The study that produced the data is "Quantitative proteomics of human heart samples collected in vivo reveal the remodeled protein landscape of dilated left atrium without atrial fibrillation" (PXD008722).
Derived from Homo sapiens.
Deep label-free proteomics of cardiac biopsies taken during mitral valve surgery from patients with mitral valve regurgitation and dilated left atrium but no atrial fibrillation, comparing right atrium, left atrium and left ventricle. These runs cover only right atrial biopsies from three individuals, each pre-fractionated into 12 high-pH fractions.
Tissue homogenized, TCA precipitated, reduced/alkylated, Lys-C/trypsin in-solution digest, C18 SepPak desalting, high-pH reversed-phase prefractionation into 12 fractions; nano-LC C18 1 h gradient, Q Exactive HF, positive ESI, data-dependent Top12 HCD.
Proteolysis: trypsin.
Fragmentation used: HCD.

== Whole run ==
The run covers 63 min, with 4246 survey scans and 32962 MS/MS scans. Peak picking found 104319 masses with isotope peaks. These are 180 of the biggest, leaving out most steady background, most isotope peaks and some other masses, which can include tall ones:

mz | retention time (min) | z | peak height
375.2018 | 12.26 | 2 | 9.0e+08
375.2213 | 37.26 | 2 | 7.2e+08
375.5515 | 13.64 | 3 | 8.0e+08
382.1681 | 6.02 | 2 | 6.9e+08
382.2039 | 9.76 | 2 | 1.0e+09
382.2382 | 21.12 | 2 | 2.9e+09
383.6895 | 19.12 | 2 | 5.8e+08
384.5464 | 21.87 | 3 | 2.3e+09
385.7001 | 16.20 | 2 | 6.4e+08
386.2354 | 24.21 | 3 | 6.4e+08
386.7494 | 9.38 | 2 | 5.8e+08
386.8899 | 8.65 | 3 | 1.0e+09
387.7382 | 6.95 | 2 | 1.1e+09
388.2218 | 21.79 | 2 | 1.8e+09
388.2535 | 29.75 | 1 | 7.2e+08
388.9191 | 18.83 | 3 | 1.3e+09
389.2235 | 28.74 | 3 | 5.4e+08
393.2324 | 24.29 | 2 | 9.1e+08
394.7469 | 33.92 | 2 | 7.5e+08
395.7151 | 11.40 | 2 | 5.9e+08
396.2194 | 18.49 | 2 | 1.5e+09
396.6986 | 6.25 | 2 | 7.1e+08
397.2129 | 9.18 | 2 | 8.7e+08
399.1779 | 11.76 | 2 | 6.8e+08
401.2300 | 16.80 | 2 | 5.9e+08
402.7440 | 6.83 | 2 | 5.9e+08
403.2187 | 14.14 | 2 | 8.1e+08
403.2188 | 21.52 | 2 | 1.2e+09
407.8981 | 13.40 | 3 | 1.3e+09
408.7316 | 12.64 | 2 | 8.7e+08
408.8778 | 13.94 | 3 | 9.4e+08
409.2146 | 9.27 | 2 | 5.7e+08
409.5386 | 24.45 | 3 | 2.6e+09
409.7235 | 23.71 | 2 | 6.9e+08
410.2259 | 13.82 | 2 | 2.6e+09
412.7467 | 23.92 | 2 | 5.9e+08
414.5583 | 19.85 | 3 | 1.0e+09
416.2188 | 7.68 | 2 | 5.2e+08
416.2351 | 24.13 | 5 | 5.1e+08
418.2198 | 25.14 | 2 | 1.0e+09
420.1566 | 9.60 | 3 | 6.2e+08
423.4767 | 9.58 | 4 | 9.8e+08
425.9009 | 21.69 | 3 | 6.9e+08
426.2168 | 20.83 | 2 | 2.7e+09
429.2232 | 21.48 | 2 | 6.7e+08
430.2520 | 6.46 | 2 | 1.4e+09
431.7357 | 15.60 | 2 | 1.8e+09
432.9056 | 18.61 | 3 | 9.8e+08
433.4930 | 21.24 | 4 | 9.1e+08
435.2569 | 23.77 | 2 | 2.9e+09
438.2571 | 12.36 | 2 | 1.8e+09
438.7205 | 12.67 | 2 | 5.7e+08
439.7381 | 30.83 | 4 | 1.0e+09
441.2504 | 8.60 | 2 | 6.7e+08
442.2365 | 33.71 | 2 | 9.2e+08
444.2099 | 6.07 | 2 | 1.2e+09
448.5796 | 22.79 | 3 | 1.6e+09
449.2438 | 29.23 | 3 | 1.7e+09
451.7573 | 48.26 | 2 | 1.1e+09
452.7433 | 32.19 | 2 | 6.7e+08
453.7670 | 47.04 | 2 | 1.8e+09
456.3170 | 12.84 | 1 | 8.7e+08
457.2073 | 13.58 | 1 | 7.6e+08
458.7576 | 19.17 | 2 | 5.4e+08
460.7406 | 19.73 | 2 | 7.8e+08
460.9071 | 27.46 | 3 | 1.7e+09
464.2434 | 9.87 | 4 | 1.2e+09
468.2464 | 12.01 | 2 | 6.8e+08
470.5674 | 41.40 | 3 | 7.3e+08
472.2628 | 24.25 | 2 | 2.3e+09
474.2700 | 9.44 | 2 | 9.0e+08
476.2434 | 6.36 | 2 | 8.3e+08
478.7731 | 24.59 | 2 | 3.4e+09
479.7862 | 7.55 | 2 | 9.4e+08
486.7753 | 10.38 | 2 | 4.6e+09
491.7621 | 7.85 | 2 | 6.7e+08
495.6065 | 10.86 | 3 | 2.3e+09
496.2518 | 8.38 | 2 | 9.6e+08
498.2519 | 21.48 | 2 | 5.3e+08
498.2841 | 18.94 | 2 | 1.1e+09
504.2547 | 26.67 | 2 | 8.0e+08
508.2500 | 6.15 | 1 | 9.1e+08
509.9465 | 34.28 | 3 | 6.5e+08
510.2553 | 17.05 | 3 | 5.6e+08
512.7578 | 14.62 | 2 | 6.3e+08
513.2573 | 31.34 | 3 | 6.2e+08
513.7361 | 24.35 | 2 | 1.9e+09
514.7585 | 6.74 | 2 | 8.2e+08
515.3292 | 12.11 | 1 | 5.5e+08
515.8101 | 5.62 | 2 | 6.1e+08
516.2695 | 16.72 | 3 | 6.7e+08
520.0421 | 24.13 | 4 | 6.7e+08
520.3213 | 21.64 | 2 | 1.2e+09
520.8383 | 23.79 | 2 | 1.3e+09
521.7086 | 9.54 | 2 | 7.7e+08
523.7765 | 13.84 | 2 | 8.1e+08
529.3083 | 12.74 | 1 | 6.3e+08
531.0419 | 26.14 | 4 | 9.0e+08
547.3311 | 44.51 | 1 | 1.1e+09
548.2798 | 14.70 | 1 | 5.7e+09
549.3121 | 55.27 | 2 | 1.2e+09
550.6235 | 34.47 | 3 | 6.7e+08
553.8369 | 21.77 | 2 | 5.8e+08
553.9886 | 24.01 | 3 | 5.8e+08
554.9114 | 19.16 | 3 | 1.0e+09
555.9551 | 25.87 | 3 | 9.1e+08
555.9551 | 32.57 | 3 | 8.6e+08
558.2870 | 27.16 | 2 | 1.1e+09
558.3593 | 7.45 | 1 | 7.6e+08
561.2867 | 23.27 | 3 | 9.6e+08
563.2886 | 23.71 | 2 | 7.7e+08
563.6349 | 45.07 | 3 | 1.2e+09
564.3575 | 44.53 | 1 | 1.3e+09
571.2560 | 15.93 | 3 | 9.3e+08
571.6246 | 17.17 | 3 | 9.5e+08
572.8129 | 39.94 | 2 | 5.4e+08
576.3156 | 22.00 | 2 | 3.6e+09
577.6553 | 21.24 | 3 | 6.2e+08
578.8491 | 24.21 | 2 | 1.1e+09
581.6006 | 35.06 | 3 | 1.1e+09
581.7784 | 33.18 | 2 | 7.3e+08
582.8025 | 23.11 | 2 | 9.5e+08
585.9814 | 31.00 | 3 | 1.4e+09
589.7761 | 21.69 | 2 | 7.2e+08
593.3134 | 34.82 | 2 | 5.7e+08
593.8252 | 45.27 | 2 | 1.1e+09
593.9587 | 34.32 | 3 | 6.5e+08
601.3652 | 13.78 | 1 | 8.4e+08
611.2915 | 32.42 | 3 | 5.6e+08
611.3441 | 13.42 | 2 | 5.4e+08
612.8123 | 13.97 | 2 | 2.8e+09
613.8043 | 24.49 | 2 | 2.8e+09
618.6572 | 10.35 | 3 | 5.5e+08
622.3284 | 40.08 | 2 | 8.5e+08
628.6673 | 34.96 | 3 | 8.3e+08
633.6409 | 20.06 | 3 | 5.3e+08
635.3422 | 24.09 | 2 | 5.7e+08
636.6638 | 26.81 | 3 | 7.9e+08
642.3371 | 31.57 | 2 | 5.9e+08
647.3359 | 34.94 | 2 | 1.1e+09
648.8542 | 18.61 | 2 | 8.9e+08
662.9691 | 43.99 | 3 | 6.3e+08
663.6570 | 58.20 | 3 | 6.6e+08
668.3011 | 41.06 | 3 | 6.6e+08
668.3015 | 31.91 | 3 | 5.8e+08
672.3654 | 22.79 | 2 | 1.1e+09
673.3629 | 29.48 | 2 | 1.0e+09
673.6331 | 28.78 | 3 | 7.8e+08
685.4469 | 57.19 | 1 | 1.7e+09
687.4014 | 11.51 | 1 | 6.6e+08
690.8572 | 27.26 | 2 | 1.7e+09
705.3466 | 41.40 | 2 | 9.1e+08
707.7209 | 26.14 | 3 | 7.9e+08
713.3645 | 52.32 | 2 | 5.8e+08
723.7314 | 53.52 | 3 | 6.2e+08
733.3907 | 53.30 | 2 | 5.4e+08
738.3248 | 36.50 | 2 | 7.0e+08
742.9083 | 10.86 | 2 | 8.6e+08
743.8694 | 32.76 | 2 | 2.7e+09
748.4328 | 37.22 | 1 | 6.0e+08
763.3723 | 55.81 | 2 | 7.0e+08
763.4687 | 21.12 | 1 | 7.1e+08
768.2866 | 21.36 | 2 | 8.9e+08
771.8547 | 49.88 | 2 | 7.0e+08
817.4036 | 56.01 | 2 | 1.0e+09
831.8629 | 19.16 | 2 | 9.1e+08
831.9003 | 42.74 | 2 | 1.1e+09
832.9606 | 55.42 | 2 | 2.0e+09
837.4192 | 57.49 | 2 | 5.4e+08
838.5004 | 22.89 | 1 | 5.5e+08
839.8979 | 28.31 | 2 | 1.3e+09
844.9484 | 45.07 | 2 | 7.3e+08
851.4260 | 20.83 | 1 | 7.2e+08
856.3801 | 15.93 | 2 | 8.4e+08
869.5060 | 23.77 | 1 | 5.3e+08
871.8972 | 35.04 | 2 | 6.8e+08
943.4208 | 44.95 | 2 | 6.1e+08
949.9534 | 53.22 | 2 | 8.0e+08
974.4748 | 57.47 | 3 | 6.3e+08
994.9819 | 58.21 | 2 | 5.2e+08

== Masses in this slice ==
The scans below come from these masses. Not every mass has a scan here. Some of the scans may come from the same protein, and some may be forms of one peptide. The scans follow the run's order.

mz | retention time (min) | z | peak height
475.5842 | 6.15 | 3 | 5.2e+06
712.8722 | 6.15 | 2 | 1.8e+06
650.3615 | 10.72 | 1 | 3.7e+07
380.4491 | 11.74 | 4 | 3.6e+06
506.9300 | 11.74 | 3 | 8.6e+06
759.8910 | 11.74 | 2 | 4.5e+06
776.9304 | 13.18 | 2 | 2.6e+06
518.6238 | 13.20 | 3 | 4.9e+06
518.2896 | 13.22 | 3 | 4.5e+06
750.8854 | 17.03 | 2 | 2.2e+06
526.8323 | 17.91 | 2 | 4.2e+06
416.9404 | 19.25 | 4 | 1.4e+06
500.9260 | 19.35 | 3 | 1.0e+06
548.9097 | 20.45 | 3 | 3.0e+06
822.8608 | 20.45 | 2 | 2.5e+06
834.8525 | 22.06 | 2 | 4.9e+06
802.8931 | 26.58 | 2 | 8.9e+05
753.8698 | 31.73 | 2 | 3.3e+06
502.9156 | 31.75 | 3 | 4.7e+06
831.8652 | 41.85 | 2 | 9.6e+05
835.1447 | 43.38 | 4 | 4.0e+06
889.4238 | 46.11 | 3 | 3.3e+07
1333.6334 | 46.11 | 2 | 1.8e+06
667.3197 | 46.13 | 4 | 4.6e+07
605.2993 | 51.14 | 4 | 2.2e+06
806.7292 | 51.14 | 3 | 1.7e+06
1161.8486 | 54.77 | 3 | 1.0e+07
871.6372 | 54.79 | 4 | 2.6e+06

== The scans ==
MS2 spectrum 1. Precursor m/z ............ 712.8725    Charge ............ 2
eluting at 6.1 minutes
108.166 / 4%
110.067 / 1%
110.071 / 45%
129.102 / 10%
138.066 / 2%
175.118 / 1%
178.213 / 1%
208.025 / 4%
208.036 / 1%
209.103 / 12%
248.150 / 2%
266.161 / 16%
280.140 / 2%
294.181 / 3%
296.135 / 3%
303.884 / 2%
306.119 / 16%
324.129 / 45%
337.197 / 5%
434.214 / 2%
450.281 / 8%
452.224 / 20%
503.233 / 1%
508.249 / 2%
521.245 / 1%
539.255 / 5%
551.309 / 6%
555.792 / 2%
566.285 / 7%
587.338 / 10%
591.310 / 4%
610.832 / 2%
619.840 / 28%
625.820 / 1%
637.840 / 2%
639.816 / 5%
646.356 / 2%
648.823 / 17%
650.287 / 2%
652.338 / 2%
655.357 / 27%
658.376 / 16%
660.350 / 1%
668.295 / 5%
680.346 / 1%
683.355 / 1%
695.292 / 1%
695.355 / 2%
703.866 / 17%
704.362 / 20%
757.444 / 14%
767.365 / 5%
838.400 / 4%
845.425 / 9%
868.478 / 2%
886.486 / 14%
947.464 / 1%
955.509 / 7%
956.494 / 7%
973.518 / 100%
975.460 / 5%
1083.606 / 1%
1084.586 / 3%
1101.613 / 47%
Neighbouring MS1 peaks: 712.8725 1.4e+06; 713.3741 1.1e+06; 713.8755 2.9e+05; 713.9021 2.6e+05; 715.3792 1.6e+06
Interpreted peaks:
110.071	Imm-H
129.102	y1-H2O
209.103	internal AH
266.161	internal HK
294.181	y2
296.135	a3
306.119	b3-H2O
324.129	b3
337.197	internal AHK
434.214	b4-H2O
450.281	y3
452.224	b4
521.245	b5-H2O
539.255	b5
551.309	y9^2
566.285	b10^2
587.338	y4
610.832	y10-H2O^2
619.840	y10^2
639.816	b11^2
646.356	y11-H2O^2
650.287	b6-H2O
655.357	y11^2
658.376	y5
668.295	b6
703.866	prec-H2O^2
704.362	prec-NH3^2
757.444	y6
767.365	b7
838.400	b8
868.478	y7-H2O
886.486	y7
947.464	a9
955.509	y8-H2O
956.494	y8-NH3
973.518	y8
975.460	b9
1083.606	y9-H2O
1084.586	y9-NH3
1101.613	y9
Assignment: DAHKSEVAHRFK - 0.99
Source protein: Albumin (ALB, P02768)

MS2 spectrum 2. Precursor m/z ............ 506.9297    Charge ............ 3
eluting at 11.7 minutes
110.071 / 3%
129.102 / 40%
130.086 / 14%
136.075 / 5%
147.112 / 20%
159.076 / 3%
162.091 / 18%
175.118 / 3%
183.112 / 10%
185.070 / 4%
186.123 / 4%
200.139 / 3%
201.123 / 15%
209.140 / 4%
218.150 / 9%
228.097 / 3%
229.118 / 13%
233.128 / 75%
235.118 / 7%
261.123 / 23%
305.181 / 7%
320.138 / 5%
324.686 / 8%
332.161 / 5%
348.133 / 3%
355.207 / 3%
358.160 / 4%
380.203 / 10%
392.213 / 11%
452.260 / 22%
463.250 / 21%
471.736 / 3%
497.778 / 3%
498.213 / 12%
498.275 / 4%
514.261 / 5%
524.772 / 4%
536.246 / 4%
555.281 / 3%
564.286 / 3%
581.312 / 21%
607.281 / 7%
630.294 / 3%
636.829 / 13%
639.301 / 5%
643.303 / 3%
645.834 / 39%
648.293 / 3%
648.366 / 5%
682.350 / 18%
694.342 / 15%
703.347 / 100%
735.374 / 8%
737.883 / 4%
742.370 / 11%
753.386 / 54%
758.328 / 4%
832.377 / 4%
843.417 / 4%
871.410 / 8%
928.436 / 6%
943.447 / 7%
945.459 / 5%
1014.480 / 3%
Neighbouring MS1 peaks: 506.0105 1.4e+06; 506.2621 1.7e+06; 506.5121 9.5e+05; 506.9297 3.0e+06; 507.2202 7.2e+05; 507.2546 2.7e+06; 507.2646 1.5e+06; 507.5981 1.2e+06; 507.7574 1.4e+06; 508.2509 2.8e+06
Interpreted peaks:
129.102	y1-H2O
130.086	y1-NH3
147.112	y1
159.076	internal AS
186.123	internal GK
200.139	y2-H2O
201.123	a2
218.150	y2
229.118	b2
305.181	y3
324.686	y7^2
358.160	b3
380.203	y8-H2O^2
392.213	y4
463.250	y5
514.261	internal DELR
524.772	y10^2
555.281	b10-H2O^2
564.286	b10^2
581.312	y11^2
636.829	y12-H2O^2
645.834	y12^2
648.366	y7
694.342	y13-H2O^2
703.347	y13^2
742.370	b6
843.417	a7
871.410	b7
928.436	b8
Assignment: LDELRDEGKASSAK - 0.99
Source protein: Albumin (ALB, P02768)

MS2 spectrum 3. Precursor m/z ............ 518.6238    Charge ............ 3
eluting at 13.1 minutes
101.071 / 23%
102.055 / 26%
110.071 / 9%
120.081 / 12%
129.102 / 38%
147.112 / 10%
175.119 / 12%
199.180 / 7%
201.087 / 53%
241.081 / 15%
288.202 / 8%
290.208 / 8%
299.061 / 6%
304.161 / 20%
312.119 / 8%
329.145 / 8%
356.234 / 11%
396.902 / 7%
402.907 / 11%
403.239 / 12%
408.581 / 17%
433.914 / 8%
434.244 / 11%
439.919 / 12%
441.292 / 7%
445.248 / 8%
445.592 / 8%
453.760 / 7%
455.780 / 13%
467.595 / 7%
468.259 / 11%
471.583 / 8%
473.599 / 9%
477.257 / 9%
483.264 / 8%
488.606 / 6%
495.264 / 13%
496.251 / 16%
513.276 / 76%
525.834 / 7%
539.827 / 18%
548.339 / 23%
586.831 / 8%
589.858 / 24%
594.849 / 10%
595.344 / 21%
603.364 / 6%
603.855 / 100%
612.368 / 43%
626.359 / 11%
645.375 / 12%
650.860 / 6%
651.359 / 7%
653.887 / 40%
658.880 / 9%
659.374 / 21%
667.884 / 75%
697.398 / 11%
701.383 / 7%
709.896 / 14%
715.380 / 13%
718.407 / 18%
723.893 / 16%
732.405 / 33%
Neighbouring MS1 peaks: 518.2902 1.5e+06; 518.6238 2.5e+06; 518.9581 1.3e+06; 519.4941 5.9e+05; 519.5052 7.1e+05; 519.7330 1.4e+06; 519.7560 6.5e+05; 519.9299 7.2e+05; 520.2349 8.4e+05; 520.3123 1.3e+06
Interpreted peaks:
101.071	a1
102.055	Imm-E
201.087	y2-H2O
329.145	y3-H2O
455.780	b7^2
495.264	b4-H2O
496.251	b4-NH3
513.276	b4
539.827	b9^2
594.849	b10-H2O^2
595.344	b10-NH3^2
603.855	b10^2
626.359	b5
658.880	b11-H2O^2
659.374	b11-NH3^2
667.884	b11^2
723.893	b12-NH3^2
732.405	b12^2
Assignment: QIRDLKRPAQQEA picked at isotope +1 - 0.99
Source protein: Calcium-binding protein 39 (CAB39, Q9Y376)

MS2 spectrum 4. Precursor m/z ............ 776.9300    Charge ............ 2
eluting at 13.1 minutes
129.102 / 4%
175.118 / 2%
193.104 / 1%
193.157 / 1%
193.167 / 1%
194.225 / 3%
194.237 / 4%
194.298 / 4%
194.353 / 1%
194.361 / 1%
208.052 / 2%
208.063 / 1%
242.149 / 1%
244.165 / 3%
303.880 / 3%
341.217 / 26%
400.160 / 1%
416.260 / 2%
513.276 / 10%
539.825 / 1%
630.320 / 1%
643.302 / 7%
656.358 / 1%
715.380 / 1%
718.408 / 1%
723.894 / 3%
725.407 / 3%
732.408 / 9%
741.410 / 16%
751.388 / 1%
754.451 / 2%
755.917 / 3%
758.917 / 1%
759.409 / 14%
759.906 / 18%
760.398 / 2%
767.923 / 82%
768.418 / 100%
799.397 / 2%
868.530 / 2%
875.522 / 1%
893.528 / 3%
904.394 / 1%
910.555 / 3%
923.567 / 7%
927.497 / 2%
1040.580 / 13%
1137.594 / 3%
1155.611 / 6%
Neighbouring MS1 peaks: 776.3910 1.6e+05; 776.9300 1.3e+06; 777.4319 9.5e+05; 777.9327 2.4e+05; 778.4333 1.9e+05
Interpreted peaks:
242.149	b2
513.276	b4
539.825	b9^2
643.302	y6
656.358	y11^2
723.894	b12-NH3^2
732.408	b12^2
754.451	b6
767.923	prec-H2O^2
768.418	prec-NH3^2
799.397	y7
893.528	b7-NH3
910.555	b7
927.497	y8
1040.580	y9
1137.594	y10-H2O
1155.611	y10
Assignment: QIRDLKRPAQQEA - 0.99
Source protein: Calcium-binding protein 39 (CAB39, Q9Y376)

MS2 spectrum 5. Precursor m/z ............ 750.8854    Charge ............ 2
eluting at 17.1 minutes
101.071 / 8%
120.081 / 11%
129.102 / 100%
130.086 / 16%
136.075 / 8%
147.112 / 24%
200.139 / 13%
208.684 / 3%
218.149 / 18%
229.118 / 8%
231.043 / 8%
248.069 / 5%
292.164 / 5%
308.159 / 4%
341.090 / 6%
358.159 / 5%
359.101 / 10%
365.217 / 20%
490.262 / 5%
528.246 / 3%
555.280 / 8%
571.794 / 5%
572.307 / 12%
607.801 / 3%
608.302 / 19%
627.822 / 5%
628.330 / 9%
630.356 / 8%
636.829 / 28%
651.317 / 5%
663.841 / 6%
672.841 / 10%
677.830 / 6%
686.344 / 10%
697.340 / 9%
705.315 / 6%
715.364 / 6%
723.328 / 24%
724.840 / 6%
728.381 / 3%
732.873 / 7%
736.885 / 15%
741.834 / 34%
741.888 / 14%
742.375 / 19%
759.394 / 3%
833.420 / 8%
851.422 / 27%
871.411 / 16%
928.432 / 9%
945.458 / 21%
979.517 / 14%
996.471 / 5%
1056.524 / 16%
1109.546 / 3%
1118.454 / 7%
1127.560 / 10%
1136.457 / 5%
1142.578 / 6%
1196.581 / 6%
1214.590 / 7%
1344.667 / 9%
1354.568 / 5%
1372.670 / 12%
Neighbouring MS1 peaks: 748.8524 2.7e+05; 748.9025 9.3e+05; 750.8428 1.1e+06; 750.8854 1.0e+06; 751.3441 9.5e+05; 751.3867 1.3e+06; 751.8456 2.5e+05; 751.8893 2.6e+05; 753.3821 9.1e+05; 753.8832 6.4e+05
Interpreted peaks: nothing assigned
Assignment: unknown

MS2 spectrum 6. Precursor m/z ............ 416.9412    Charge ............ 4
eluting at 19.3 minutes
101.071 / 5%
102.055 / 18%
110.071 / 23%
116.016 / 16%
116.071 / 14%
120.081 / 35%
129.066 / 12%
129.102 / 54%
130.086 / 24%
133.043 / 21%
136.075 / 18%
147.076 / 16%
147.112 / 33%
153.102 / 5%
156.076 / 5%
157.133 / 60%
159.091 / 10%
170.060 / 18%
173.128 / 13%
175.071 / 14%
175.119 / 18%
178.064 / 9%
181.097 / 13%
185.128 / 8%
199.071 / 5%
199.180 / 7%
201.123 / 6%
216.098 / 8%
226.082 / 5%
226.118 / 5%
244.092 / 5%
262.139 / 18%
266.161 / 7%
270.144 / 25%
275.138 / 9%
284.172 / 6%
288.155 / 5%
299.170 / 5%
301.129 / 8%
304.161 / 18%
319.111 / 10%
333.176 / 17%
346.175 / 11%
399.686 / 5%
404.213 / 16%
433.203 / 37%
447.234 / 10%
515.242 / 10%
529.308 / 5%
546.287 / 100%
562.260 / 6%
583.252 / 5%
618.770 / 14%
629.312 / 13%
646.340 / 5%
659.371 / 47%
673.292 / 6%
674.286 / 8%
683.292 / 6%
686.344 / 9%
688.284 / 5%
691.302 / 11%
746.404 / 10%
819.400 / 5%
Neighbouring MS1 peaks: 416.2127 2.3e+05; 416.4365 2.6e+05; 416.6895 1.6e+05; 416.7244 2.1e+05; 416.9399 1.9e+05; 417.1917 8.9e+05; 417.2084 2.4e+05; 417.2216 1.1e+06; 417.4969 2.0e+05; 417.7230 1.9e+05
Interpreted peaks:
101.071	Imm-Q
102.055	Imm-E
120.081	Imm-F
129.102	y1-H2O
130.086	y1-NH3
133.043	Imm-C(cam)
136.075	Imm-Y
147.112	y1
262.139	y2
275.138	b2-NH3
333.176	y3
346.175	b3-NH3
404.213	y4
515.242	y5-NH3
674.286	y6-H2O
Assignment: YKAAFTEC[Carbamidomethyl]C[Carbamidomethyl]QAADK picked at isotope +2 - 0.75
Source protein: Albumin (ALB, P02768), if the peptide is right

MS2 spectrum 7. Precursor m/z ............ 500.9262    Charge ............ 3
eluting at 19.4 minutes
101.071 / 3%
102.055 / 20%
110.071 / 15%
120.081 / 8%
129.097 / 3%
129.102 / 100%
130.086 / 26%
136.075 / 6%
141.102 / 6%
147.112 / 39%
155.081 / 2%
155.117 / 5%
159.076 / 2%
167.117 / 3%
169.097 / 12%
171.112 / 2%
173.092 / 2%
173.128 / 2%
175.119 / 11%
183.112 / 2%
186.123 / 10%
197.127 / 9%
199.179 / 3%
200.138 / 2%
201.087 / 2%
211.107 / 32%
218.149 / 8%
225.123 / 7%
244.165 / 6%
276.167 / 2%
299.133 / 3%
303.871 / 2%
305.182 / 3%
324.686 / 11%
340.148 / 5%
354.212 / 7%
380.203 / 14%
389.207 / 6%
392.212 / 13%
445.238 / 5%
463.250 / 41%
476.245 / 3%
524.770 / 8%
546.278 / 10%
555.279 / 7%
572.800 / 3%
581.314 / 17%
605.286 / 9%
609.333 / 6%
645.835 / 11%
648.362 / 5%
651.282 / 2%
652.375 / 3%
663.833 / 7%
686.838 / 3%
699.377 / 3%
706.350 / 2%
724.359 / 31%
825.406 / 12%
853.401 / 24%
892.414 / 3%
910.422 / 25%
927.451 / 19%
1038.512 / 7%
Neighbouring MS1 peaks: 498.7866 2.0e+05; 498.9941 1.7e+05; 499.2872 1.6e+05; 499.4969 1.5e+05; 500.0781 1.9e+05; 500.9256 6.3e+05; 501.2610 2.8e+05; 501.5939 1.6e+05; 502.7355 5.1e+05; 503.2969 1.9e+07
Relative to scan 2, this peptide measures about 18.01 Da lighter. Shared peaks include that scan's y3, y4, y5, y7, y7^2, y10^2, y11^2 and y12^2. Shifted by that mass: scan 2's b2 to 211.107, b3 to 340.148, b6 to 724.359, b7 to 853.401, b8 to 910.422.
Interpreted peaks:
102.055	Imm-E
129.102	y1-H2O
130.086	y1-NH3
147.112	y1
159.076	internal AS
183.112	a2
186.123	internal GK
200.138	y2-H2O
211.107	b2
218.149	y2
305.182	y3
324.686	y7^2
340.148	b3
380.203	y8-H2O^2
389.207	y8^2
392.212	y4
445.238	y5-H2O
463.250	y5
524.770	y10^2
546.278	b10-H2O^2
555.279	b10^2
572.800	y11-NH3^2
581.314	y11^2
609.333	b5
645.835	y12^2
648.362	y7
706.350	b6-H2O
724.359	b6
825.406	a7
853.401	b7
892.414	b8-H2O
910.422	b8
1038.512	b9
Assignment: LD[Dehydrated]ELRDEGKASSAK - 0.90
Source protein: Albumin (ALB, P02768)

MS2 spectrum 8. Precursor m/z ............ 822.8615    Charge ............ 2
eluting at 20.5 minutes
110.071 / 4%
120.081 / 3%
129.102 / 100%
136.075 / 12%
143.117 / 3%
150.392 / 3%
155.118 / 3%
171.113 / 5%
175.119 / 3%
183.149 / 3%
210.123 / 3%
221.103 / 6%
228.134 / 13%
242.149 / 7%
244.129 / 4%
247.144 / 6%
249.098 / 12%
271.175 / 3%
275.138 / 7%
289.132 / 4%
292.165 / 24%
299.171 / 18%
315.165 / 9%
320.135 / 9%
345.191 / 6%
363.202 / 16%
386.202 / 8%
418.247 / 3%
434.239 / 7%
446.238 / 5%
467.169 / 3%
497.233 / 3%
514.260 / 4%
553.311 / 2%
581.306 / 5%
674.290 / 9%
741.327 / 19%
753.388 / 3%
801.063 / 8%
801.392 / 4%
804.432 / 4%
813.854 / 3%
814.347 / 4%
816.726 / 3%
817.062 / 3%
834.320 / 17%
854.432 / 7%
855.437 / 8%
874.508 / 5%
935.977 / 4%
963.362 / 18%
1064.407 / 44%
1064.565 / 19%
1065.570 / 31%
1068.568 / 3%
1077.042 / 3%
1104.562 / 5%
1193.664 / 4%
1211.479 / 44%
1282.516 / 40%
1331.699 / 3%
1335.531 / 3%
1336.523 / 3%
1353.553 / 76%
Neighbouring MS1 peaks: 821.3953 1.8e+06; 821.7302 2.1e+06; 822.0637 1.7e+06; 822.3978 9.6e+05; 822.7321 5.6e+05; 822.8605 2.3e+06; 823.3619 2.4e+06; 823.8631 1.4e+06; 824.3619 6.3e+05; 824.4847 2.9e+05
Interpreted peaks:
120.081	Imm-F
129.102	y1-H2O
136.075	Imm-Y
244.129	y2
271.175	internal KAA
275.138	b2-NH3
292.165	b2
315.165	y3
345.191	b3-H2O
363.202	b3
386.202	y4
418.247	internal KAAF
434.239	b4
497.233	y5-NH3
514.260	y5
553.311	a5
581.306	b5
674.290	y6
741.327	y13^2
813.854	prec-H2O^2
814.347	prec-NH3^2
834.320	y7
963.362	y8
1064.407	y9
1211.479	y10
1282.516	y11
1335.531	y12-H2O
1336.523	y12-NH3
1353.553	y12
Assignment: YKAAFTEC[Carbamidomethyl]C[Carbamidomethyl]QAAD[Dehydrated]K - 0.90
Source protein: Albumin (ALB, P02768)

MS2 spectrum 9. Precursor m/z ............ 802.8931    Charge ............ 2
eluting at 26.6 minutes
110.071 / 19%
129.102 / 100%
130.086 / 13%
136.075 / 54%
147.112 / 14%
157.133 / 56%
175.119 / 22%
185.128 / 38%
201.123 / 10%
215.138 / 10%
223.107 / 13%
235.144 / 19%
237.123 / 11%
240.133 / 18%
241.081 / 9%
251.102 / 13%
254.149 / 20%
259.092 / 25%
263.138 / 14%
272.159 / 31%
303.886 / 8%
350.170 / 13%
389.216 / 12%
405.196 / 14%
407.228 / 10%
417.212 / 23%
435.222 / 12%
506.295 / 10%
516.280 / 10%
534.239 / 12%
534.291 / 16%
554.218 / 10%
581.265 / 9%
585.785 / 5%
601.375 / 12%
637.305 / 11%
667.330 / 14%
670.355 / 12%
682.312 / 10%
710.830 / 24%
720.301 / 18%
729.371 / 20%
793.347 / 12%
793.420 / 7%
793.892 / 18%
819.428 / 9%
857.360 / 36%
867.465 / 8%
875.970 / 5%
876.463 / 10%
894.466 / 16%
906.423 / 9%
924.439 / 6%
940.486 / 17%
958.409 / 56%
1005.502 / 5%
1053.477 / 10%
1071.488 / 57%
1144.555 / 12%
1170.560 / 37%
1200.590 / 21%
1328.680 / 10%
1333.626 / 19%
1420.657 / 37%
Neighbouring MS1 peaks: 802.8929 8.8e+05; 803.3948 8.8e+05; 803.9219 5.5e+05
Interpreted peaks:
110.071	Imm-H
136.075	Imm-Y
157.133	a2
185.128	b2
201.123	internal LS
215.138	internal IT
223.107	internal SY-CO
235.144	internal YV-CO
251.102	internal SY
254.149	b3-H2O
259.092	y2-H2O
263.138	internal YV
272.159	b3
350.170	internal SYV
405.196	y3
407.228	a4
417.212	b4-H2O
435.222	b4
506.295	a5
516.280	b5-H2O
534.239	y4
534.291	b5
585.785	y10^2
710.830	y12^2
720.301	y6
729.371	b13^2
793.892	prec-H2O^2
857.360	y7
867.465	b8-H2O
958.409	y8
1053.477	y9-H2O
1071.488	y9
1170.560	y10
1200.590	b11
1328.680	b12
1333.626	y11
1420.657	y12
Assignment: ALSYVITHGEEKEE - 0.99
Source protein: Myosin light chain 5 (MYL5, Q02045)

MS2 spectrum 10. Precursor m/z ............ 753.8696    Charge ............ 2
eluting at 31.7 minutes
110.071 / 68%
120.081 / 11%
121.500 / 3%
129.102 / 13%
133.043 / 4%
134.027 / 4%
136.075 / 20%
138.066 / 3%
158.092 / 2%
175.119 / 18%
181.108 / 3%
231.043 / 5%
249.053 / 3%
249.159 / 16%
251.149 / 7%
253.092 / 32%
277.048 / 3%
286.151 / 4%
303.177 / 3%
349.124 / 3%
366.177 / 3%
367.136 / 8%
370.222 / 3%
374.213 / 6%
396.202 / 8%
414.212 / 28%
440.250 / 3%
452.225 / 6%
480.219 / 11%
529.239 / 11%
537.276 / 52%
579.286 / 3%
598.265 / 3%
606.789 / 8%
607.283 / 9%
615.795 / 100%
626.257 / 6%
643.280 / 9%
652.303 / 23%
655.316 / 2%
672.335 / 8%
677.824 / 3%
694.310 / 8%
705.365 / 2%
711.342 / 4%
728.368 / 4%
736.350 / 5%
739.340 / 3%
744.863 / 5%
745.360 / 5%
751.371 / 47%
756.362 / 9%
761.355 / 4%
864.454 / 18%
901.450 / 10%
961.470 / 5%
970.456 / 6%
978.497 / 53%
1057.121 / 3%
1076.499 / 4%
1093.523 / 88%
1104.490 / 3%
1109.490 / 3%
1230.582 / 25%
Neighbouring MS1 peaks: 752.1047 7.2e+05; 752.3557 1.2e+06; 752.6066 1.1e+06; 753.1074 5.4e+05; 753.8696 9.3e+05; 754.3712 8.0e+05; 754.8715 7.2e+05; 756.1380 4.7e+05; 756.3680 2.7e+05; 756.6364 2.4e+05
Interpreted peaks:
110.071	Imm-H
136.075	Imm-Y
158.092	y1-NH3
175.119	y1
249.159	a2
251.149	internal LH
253.092	internal HD
286.151	y2-NH3
303.177	y2
366.177	internal LHD
367.136	internal HDN
374.213	y3
396.202	b3-H2O
414.212	b3
480.219	internal LHDN
529.239	b4
537.276	y4
606.789	y10-H2O^2
607.283	y10-NH3^2
615.795	y10^2
626.257	b5-NH3
643.280	b5
652.303	y5
672.335	y11^2
728.368	a6
739.340	b6-NH3
744.863	prec-H2O^2
745.360	prec-NH3^2
751.371	y6
756.362	b6
864.454	y7
961.470	y8-NH3
970.456	b8
978.497	y8
1076.499	y9-NH3
1093.523	y9
1230.582	y10
Assignment: YLHDNIVDYAQR - 0.99
Source protein: 5-phosphohydroxy-L-lysine phospho-lyase (PHYKPL, Q8IUZ5)

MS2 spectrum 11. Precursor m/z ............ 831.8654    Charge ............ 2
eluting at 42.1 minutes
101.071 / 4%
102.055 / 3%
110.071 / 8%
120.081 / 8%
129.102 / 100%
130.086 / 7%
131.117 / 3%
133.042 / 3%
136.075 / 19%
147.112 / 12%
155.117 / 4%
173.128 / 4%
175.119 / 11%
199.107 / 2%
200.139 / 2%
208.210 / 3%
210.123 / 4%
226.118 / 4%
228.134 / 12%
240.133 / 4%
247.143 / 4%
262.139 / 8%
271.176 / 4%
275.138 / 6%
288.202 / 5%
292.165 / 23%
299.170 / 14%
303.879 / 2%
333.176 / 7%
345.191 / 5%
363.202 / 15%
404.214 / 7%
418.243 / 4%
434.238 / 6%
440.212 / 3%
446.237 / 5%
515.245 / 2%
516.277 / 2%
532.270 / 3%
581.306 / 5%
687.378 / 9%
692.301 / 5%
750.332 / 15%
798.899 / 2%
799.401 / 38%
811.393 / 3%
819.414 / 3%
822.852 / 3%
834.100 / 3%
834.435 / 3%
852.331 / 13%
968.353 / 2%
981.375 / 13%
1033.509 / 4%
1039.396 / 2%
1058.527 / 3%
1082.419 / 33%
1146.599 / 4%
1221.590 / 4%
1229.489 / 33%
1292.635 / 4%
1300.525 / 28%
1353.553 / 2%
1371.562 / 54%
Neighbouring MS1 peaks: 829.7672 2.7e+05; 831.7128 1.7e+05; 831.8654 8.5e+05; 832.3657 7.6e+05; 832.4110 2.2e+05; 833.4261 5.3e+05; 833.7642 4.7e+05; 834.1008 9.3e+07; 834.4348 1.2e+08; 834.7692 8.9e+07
Relative to scan 8, this peptide measures about 18.01 Da heavier. Shared peaks include scan 8's b2, b3, b4 and b5. Shifted by that mass: that scan's y2 to 262.139, y3 to 333.176, y4 to 404.214, y5 to 532.270, y6 to 692.301.
Interpreted peaks:
101.071	Imm-Q
102.055	Imm-E
120.081	Imm-F
129.102	y1-H2O
130.086	y1-NH3
133.042	Imm-C(cam)
136.075	Imm-Y
147.112	y1
200.139	internal KA
262.139	y2
271.176	internal KAA
275.138	b2-NH3
292.165	b2
333.176	y3
345.191	b3-H2O
363.202	b3
404.214	y4
418.243	internal KAAF
434.238	b4
515.245	y5-NH3
532.270	y5
581.306	b5
692.301	y6
750.332	y13^2
811.393	b7
822.852	prec-H2O^2
852.331	y7
981.375	y8
1082.419	y9
1229.489	y10
1300.525	y11
1353.553	y12-H2O
1371.562	y12
Assignment: YKAAFTEC[Carbamidomethyl]C[Carbamidomethyl]QAADK - 0.99
Source protein: Albumin (ALB, P02768)

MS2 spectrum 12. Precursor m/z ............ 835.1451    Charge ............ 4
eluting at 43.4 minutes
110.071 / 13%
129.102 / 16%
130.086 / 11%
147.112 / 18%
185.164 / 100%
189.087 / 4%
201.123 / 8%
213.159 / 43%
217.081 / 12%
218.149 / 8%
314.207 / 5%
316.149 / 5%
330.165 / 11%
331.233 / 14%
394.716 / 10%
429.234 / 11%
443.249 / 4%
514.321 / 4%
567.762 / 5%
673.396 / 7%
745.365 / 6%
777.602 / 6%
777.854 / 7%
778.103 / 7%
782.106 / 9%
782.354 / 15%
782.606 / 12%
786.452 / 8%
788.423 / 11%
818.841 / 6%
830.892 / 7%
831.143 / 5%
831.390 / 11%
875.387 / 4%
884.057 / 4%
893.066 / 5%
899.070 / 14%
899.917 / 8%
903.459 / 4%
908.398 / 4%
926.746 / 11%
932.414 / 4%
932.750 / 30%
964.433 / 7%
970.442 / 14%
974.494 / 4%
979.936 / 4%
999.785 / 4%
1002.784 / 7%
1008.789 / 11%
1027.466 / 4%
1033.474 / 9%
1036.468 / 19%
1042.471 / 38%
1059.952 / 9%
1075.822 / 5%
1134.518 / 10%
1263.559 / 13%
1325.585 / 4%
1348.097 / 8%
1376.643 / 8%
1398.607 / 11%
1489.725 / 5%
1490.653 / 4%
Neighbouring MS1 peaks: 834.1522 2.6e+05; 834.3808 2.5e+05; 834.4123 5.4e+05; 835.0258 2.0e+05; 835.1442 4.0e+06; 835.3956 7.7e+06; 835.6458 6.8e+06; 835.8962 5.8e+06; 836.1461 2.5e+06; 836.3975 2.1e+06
Interpreted peaks:
110.071	Imm-H
129.102	y1-H2O
130.086	y1-NH3
147.112	y1
185.164	a2
189.087	internal TD-CO
201.123	y2-NH3
213.159	b2
217.081	internal TD
218.149	y2
314.207	b3
316.149	internal VTD
330.165	internal TDL
331.233	y3
394.716	y7^2
429.234	b4
567.762	y10^2
673.396	y6
745.365	y13^2
782.106	y27^4
782.354	y27^4+i
782.606	y27^4+2i
788.423	y7
830.892	prec-NH3^4
831.143	prec-NH3^4+i
831.390	y15^2
899.070	y23^3
899.917	y16^2
903.459	y8
932.750	y24^3
970.442	y25^3
974.494	y9
979.936	y17^2
1008.789	y26^3
1042.471	y27^3
1059.952	y18^2
1134.518	y10
1263.559	y11
1348.097	y23^2
1376.643	y12
1489.725	y13
Assignment: LVTDLTKVHT[Dehydrated]EC[Carbamidomethyl]C[Carbamidomethyl]HGDLLEC[Carbamidomethyl]ADDRADLAK - 0.60 or LVTDLT[Dehydrated]KVHTEC[Carbamidomethyl]C[Carbamidomethyl]HGDLLEC[Carbamidomethyl]ADDRADLAK - 0.15 or LVTDLTKVHTE[Dehydrated]C[Carbamidomethyl]C[Carbamidomethyl]HGDLLEC[Carbamidomethyl]ADDRADLAK - 0.10
The peaks do not settle the modification site.
Source protein: Albumin (ALB, P02768)

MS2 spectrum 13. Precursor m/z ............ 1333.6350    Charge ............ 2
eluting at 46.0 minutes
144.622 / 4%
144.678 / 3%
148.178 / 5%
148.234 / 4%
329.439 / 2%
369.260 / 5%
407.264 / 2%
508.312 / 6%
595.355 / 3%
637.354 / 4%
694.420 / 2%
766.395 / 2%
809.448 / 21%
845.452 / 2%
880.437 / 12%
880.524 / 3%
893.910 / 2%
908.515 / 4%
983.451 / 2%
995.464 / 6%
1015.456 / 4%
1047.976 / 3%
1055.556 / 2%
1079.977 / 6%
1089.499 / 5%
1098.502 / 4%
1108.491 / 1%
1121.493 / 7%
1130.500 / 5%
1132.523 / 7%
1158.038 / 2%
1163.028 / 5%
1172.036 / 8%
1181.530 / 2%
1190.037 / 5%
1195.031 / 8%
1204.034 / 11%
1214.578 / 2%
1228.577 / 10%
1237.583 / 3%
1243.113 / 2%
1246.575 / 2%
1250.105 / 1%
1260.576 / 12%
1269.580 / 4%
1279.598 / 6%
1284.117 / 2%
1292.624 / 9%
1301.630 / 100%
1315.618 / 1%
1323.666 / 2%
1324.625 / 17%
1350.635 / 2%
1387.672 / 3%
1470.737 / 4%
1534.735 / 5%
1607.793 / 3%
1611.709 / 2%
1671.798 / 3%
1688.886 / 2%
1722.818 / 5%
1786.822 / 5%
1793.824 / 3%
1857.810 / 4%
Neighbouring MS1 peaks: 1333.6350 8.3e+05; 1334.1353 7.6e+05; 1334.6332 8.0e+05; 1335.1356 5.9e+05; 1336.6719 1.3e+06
Interpreted peaks:
369.260	b3
407.264	y3
508.312	y4
595.355	b5
637.354	y5
694.420	b6
766.395	y6
809.448	b7
880.437	y7
880.524	a8
893.910	b15^2
908.515	b8
995.464	y8
1015.456	b17^2
1055.556	b9
1079.977	b18^2
1121.493	b19-H2O^2
1130.500	b19^2
1132.523	y9
1195.031	b20-H2O^2
1204.034	b20^2
1260.576	b21^2
1279.598	y10
1301.630	prec-CH4SO^2
1323.666	b12-CH4SO
1324.625	prec-H2O^2
1350.635	y11
1387.672	b12
1470.737	b13-CH4SO
1534.735	b13
1607.793	b14-CH4SO
1611.709	y13
1671.798	b14
1722.818	b15-CH4SO
1786.822	b15
1857.810	y15
Assignment: LVRPEVDVM[Oxidation]C[Carbamidomethyl]TAFHDNEETFLK - 0.99
Source protein: Albumin (ALB, P02768)

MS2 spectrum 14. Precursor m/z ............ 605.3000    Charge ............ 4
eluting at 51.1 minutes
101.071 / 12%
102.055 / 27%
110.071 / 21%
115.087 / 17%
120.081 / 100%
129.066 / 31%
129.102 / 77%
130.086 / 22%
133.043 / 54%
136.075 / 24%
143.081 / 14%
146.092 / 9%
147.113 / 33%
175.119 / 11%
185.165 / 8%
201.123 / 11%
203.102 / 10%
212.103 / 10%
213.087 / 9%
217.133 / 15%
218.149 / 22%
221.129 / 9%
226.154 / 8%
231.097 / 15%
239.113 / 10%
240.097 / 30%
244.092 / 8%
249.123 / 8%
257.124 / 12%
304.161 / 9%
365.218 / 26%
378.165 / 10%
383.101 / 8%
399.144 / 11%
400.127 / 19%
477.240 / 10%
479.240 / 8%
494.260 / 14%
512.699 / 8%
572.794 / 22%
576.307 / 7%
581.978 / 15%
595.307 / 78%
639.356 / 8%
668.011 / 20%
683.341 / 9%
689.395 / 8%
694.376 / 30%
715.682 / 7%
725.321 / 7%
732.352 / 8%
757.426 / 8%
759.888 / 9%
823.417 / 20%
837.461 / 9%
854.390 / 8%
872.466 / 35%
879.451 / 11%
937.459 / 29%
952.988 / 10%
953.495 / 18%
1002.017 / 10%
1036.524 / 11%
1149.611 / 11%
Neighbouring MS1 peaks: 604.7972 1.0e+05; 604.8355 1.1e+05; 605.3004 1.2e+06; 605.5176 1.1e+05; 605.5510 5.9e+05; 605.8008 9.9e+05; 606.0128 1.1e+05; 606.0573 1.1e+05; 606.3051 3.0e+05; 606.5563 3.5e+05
Interpreted peaks:
101.071	a1
102.055	Imm-E
110.071	Imm-H
120.081	Imm-F
129.102	y1-H2O
130.086	y1-NH3
133.043	Imm-C(cam)
147.113	y1
201.123	y2-NH3
203.102	internal TE-CO
213.087	internal TE-H2O
218.149	y2
231.097	internal TE
239.113	b2-H2O
240.097	b2-NH3
244.092	internal NE
257.124	b2
365.218	y3
378.165	internal TEF
399.144	b3-H2O
400.127	b3-NH3
494.260	y4
512.699	b8-H2O^2
595.307	y5
639.356	y11^2
668.011	y17^3
694.376	y6
725.321	internal PFEDHV
732.352	b12-H2O^2
757.426	y13^2
823.417	y7
854.390	b14-NH3^2
879.451	y15^2
937.459	y8
952.988	y16^2
953.495	y16^2+i
1036.524	y9
1149.611	y10
Assignment: QQC[Carbamidomethyl]PFEDHVKLVNEVTEFAK - 0.99
Source protein: Albumin (ALB, P02768)

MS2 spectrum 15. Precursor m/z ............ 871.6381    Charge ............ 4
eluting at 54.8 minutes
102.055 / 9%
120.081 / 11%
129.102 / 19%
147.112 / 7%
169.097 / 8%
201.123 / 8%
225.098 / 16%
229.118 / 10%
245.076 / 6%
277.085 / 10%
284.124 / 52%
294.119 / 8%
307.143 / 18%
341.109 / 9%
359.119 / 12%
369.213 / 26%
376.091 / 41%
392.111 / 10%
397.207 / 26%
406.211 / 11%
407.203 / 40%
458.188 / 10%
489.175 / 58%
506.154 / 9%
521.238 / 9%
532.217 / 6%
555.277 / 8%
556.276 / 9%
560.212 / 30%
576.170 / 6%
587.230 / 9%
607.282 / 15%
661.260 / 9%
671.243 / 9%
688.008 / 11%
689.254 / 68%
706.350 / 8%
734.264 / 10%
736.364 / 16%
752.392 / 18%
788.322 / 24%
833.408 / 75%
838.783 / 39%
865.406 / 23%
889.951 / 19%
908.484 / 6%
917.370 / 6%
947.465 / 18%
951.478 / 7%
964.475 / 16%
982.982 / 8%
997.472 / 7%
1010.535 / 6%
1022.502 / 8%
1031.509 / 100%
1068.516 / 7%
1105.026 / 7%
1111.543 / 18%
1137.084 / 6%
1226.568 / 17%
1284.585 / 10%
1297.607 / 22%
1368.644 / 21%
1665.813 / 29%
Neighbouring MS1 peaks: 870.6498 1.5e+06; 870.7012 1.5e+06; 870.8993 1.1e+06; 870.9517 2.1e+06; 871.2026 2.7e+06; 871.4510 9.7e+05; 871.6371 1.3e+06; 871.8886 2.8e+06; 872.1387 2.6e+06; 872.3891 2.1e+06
Interpreted peaks:
102.055	Imm-E
120.081	Imm-F
129.102	y1-H2O
147.112	y1
169.097	internal PA
201.123	internal SL
225.098	b2
229.118	internal EV
245.076	internal DE
277.085	internal EM[Oxidation]
284.124	internal PAD
307.143	y2
341.109	internal END-H2O
359.119	internal END
369.213	internal PSLA
376.091	b3
392.111	internal DEM[Oxidation]
397.207	internal PADL
406.211	y3
458.188	internal VEND
489.175	b4
506.154	internal NDEM[Oxidation]
521.238	y4
532.217	a5
555.277	internal PSLAAD
556.276	y9^2
560.212	b5
661.260	a6
671.243	b6-H2O
688.008	y19^3
689.254	b6
736.364	y6
788.322	b7
833.408	y15^2
865.406	y7
889.951	y16^2
917.370	b8
947.465	y17^2
964.475	y8
982.982	y18^2
1022.502	y19-H2O^2
1031.509	y19^2
1105.026	y20^2
1111.543	y9
1226.568	y10
1297.607	y11
1368.644	y12
1665.813	y15
Assignment: SHC[Trioxidation]IAEVENDEM[Oxidation]PADLPSLAADFVESKDVC[Carbamidomethyl]K - 0.90
Source protein: Albumin (ALB, P02768)

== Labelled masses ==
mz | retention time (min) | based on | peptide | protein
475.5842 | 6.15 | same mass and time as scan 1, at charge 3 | DAHKSEVAHRFK | ALB
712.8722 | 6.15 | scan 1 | DAHKSEVAHRFK | ALB
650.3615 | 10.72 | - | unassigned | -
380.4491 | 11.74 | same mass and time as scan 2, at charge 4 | LDELRDEGKASSAK | ALB
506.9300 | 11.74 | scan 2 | LDELRDEGKASSAK | ALB
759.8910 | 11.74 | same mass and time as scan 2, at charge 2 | LDELRDEGKASSAK | ALB
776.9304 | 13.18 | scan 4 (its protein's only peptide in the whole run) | QIRDLKRPAQQEA | CAB39 (rests on one peptide)
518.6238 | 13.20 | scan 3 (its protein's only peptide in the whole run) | QIRDLKRPAQQEA picked at isotope +1 | CAB39 (rests on one peptide)
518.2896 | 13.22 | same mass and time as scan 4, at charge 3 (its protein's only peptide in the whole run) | QIRDLKRPAQQEA | CAB39 (rests on one peptide)
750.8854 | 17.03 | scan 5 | unassigned | -
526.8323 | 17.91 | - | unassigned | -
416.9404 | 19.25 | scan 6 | YKAAFTEC[Carbamidomethyl]C[Carbamidomethyl]QAADK picked at isotope +2 (uncertain) | ALB, if the peptide is right
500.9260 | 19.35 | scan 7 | LD[Dehydrated]ELRDEGKASSAK | ALB
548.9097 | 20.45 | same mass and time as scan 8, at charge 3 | YKAAFTEC[Carbamidomethyl]C[Carbamidomethyl]QAAD[Dehydrated]K | ALB
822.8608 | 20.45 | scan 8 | YKAAFTEC[Carbamidomethyl]C[Carbamidomethyl]QAAD[Dehydrated]K | ALB
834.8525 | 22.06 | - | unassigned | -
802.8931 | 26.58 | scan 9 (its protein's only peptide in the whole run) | ALSYVITHGEEKEE | MYL5 (rests on one peptide)
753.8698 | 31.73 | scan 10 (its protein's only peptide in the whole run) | YLHDNIVDYAQR | PHYKPL (rests on one peptide)
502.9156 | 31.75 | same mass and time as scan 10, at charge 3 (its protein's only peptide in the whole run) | YLHDNIVDYAQR | PHYKPL (rests on one peptide)
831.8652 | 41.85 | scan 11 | YKAAFTEC[Carbamidomethyl]C[Carbamidomethyl]QAADK | ALB
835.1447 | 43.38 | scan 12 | LVTDLTKVHT[Dehydrated]EC[Carbamidomethyl]C[Carbamidomethyl]HGDLLEC[Carbamidomethyl]ADDRADLAK (site uncertain) | ALB
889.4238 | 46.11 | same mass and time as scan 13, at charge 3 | LVRPEVDVM[Oxidation]C[Carbamidomethyl]TAFHDNEETFLK | ALB
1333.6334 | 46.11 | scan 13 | LVRPEVDVM[Oxidation]C[Carbamidomethyl]TAFHDNEETFLK | ALB
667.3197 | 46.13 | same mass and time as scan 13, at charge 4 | LVRPEVDVM[Oxidation]C[Carbamidomethyl]TAFHDNEETFLK | ALB
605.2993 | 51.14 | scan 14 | QQC[Carbamidomethyl]PFEDHVKLVNEVTEFAK | ALB
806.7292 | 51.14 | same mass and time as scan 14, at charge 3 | QQC[Carbamidomethyl]PFEDHVKLVNEVTEFAK | ALB
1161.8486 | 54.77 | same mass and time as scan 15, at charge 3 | SHC[Trioxidation]IAEVENDEM[Oxidation]PADLPSLAADFVESKDVC[Carbamidomethyl]K | ALB
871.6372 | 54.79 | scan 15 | SHC[Trioxidation]IAEVENDEM[Oxidation]PADLPSLAADFVESKDVC[Carbamidomethyl]K | ALB

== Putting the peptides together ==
- Scans 1, 2, 7, 8, 11, 12, 13, 14 and 15: 7 peptides of Albumin (ALB, P02768). These scans cover residues 25-36, 56-75, 139-160, 185-198, 206-219, 258-286 and 311-341 of its 609 residues. Scan 6 may belong here too.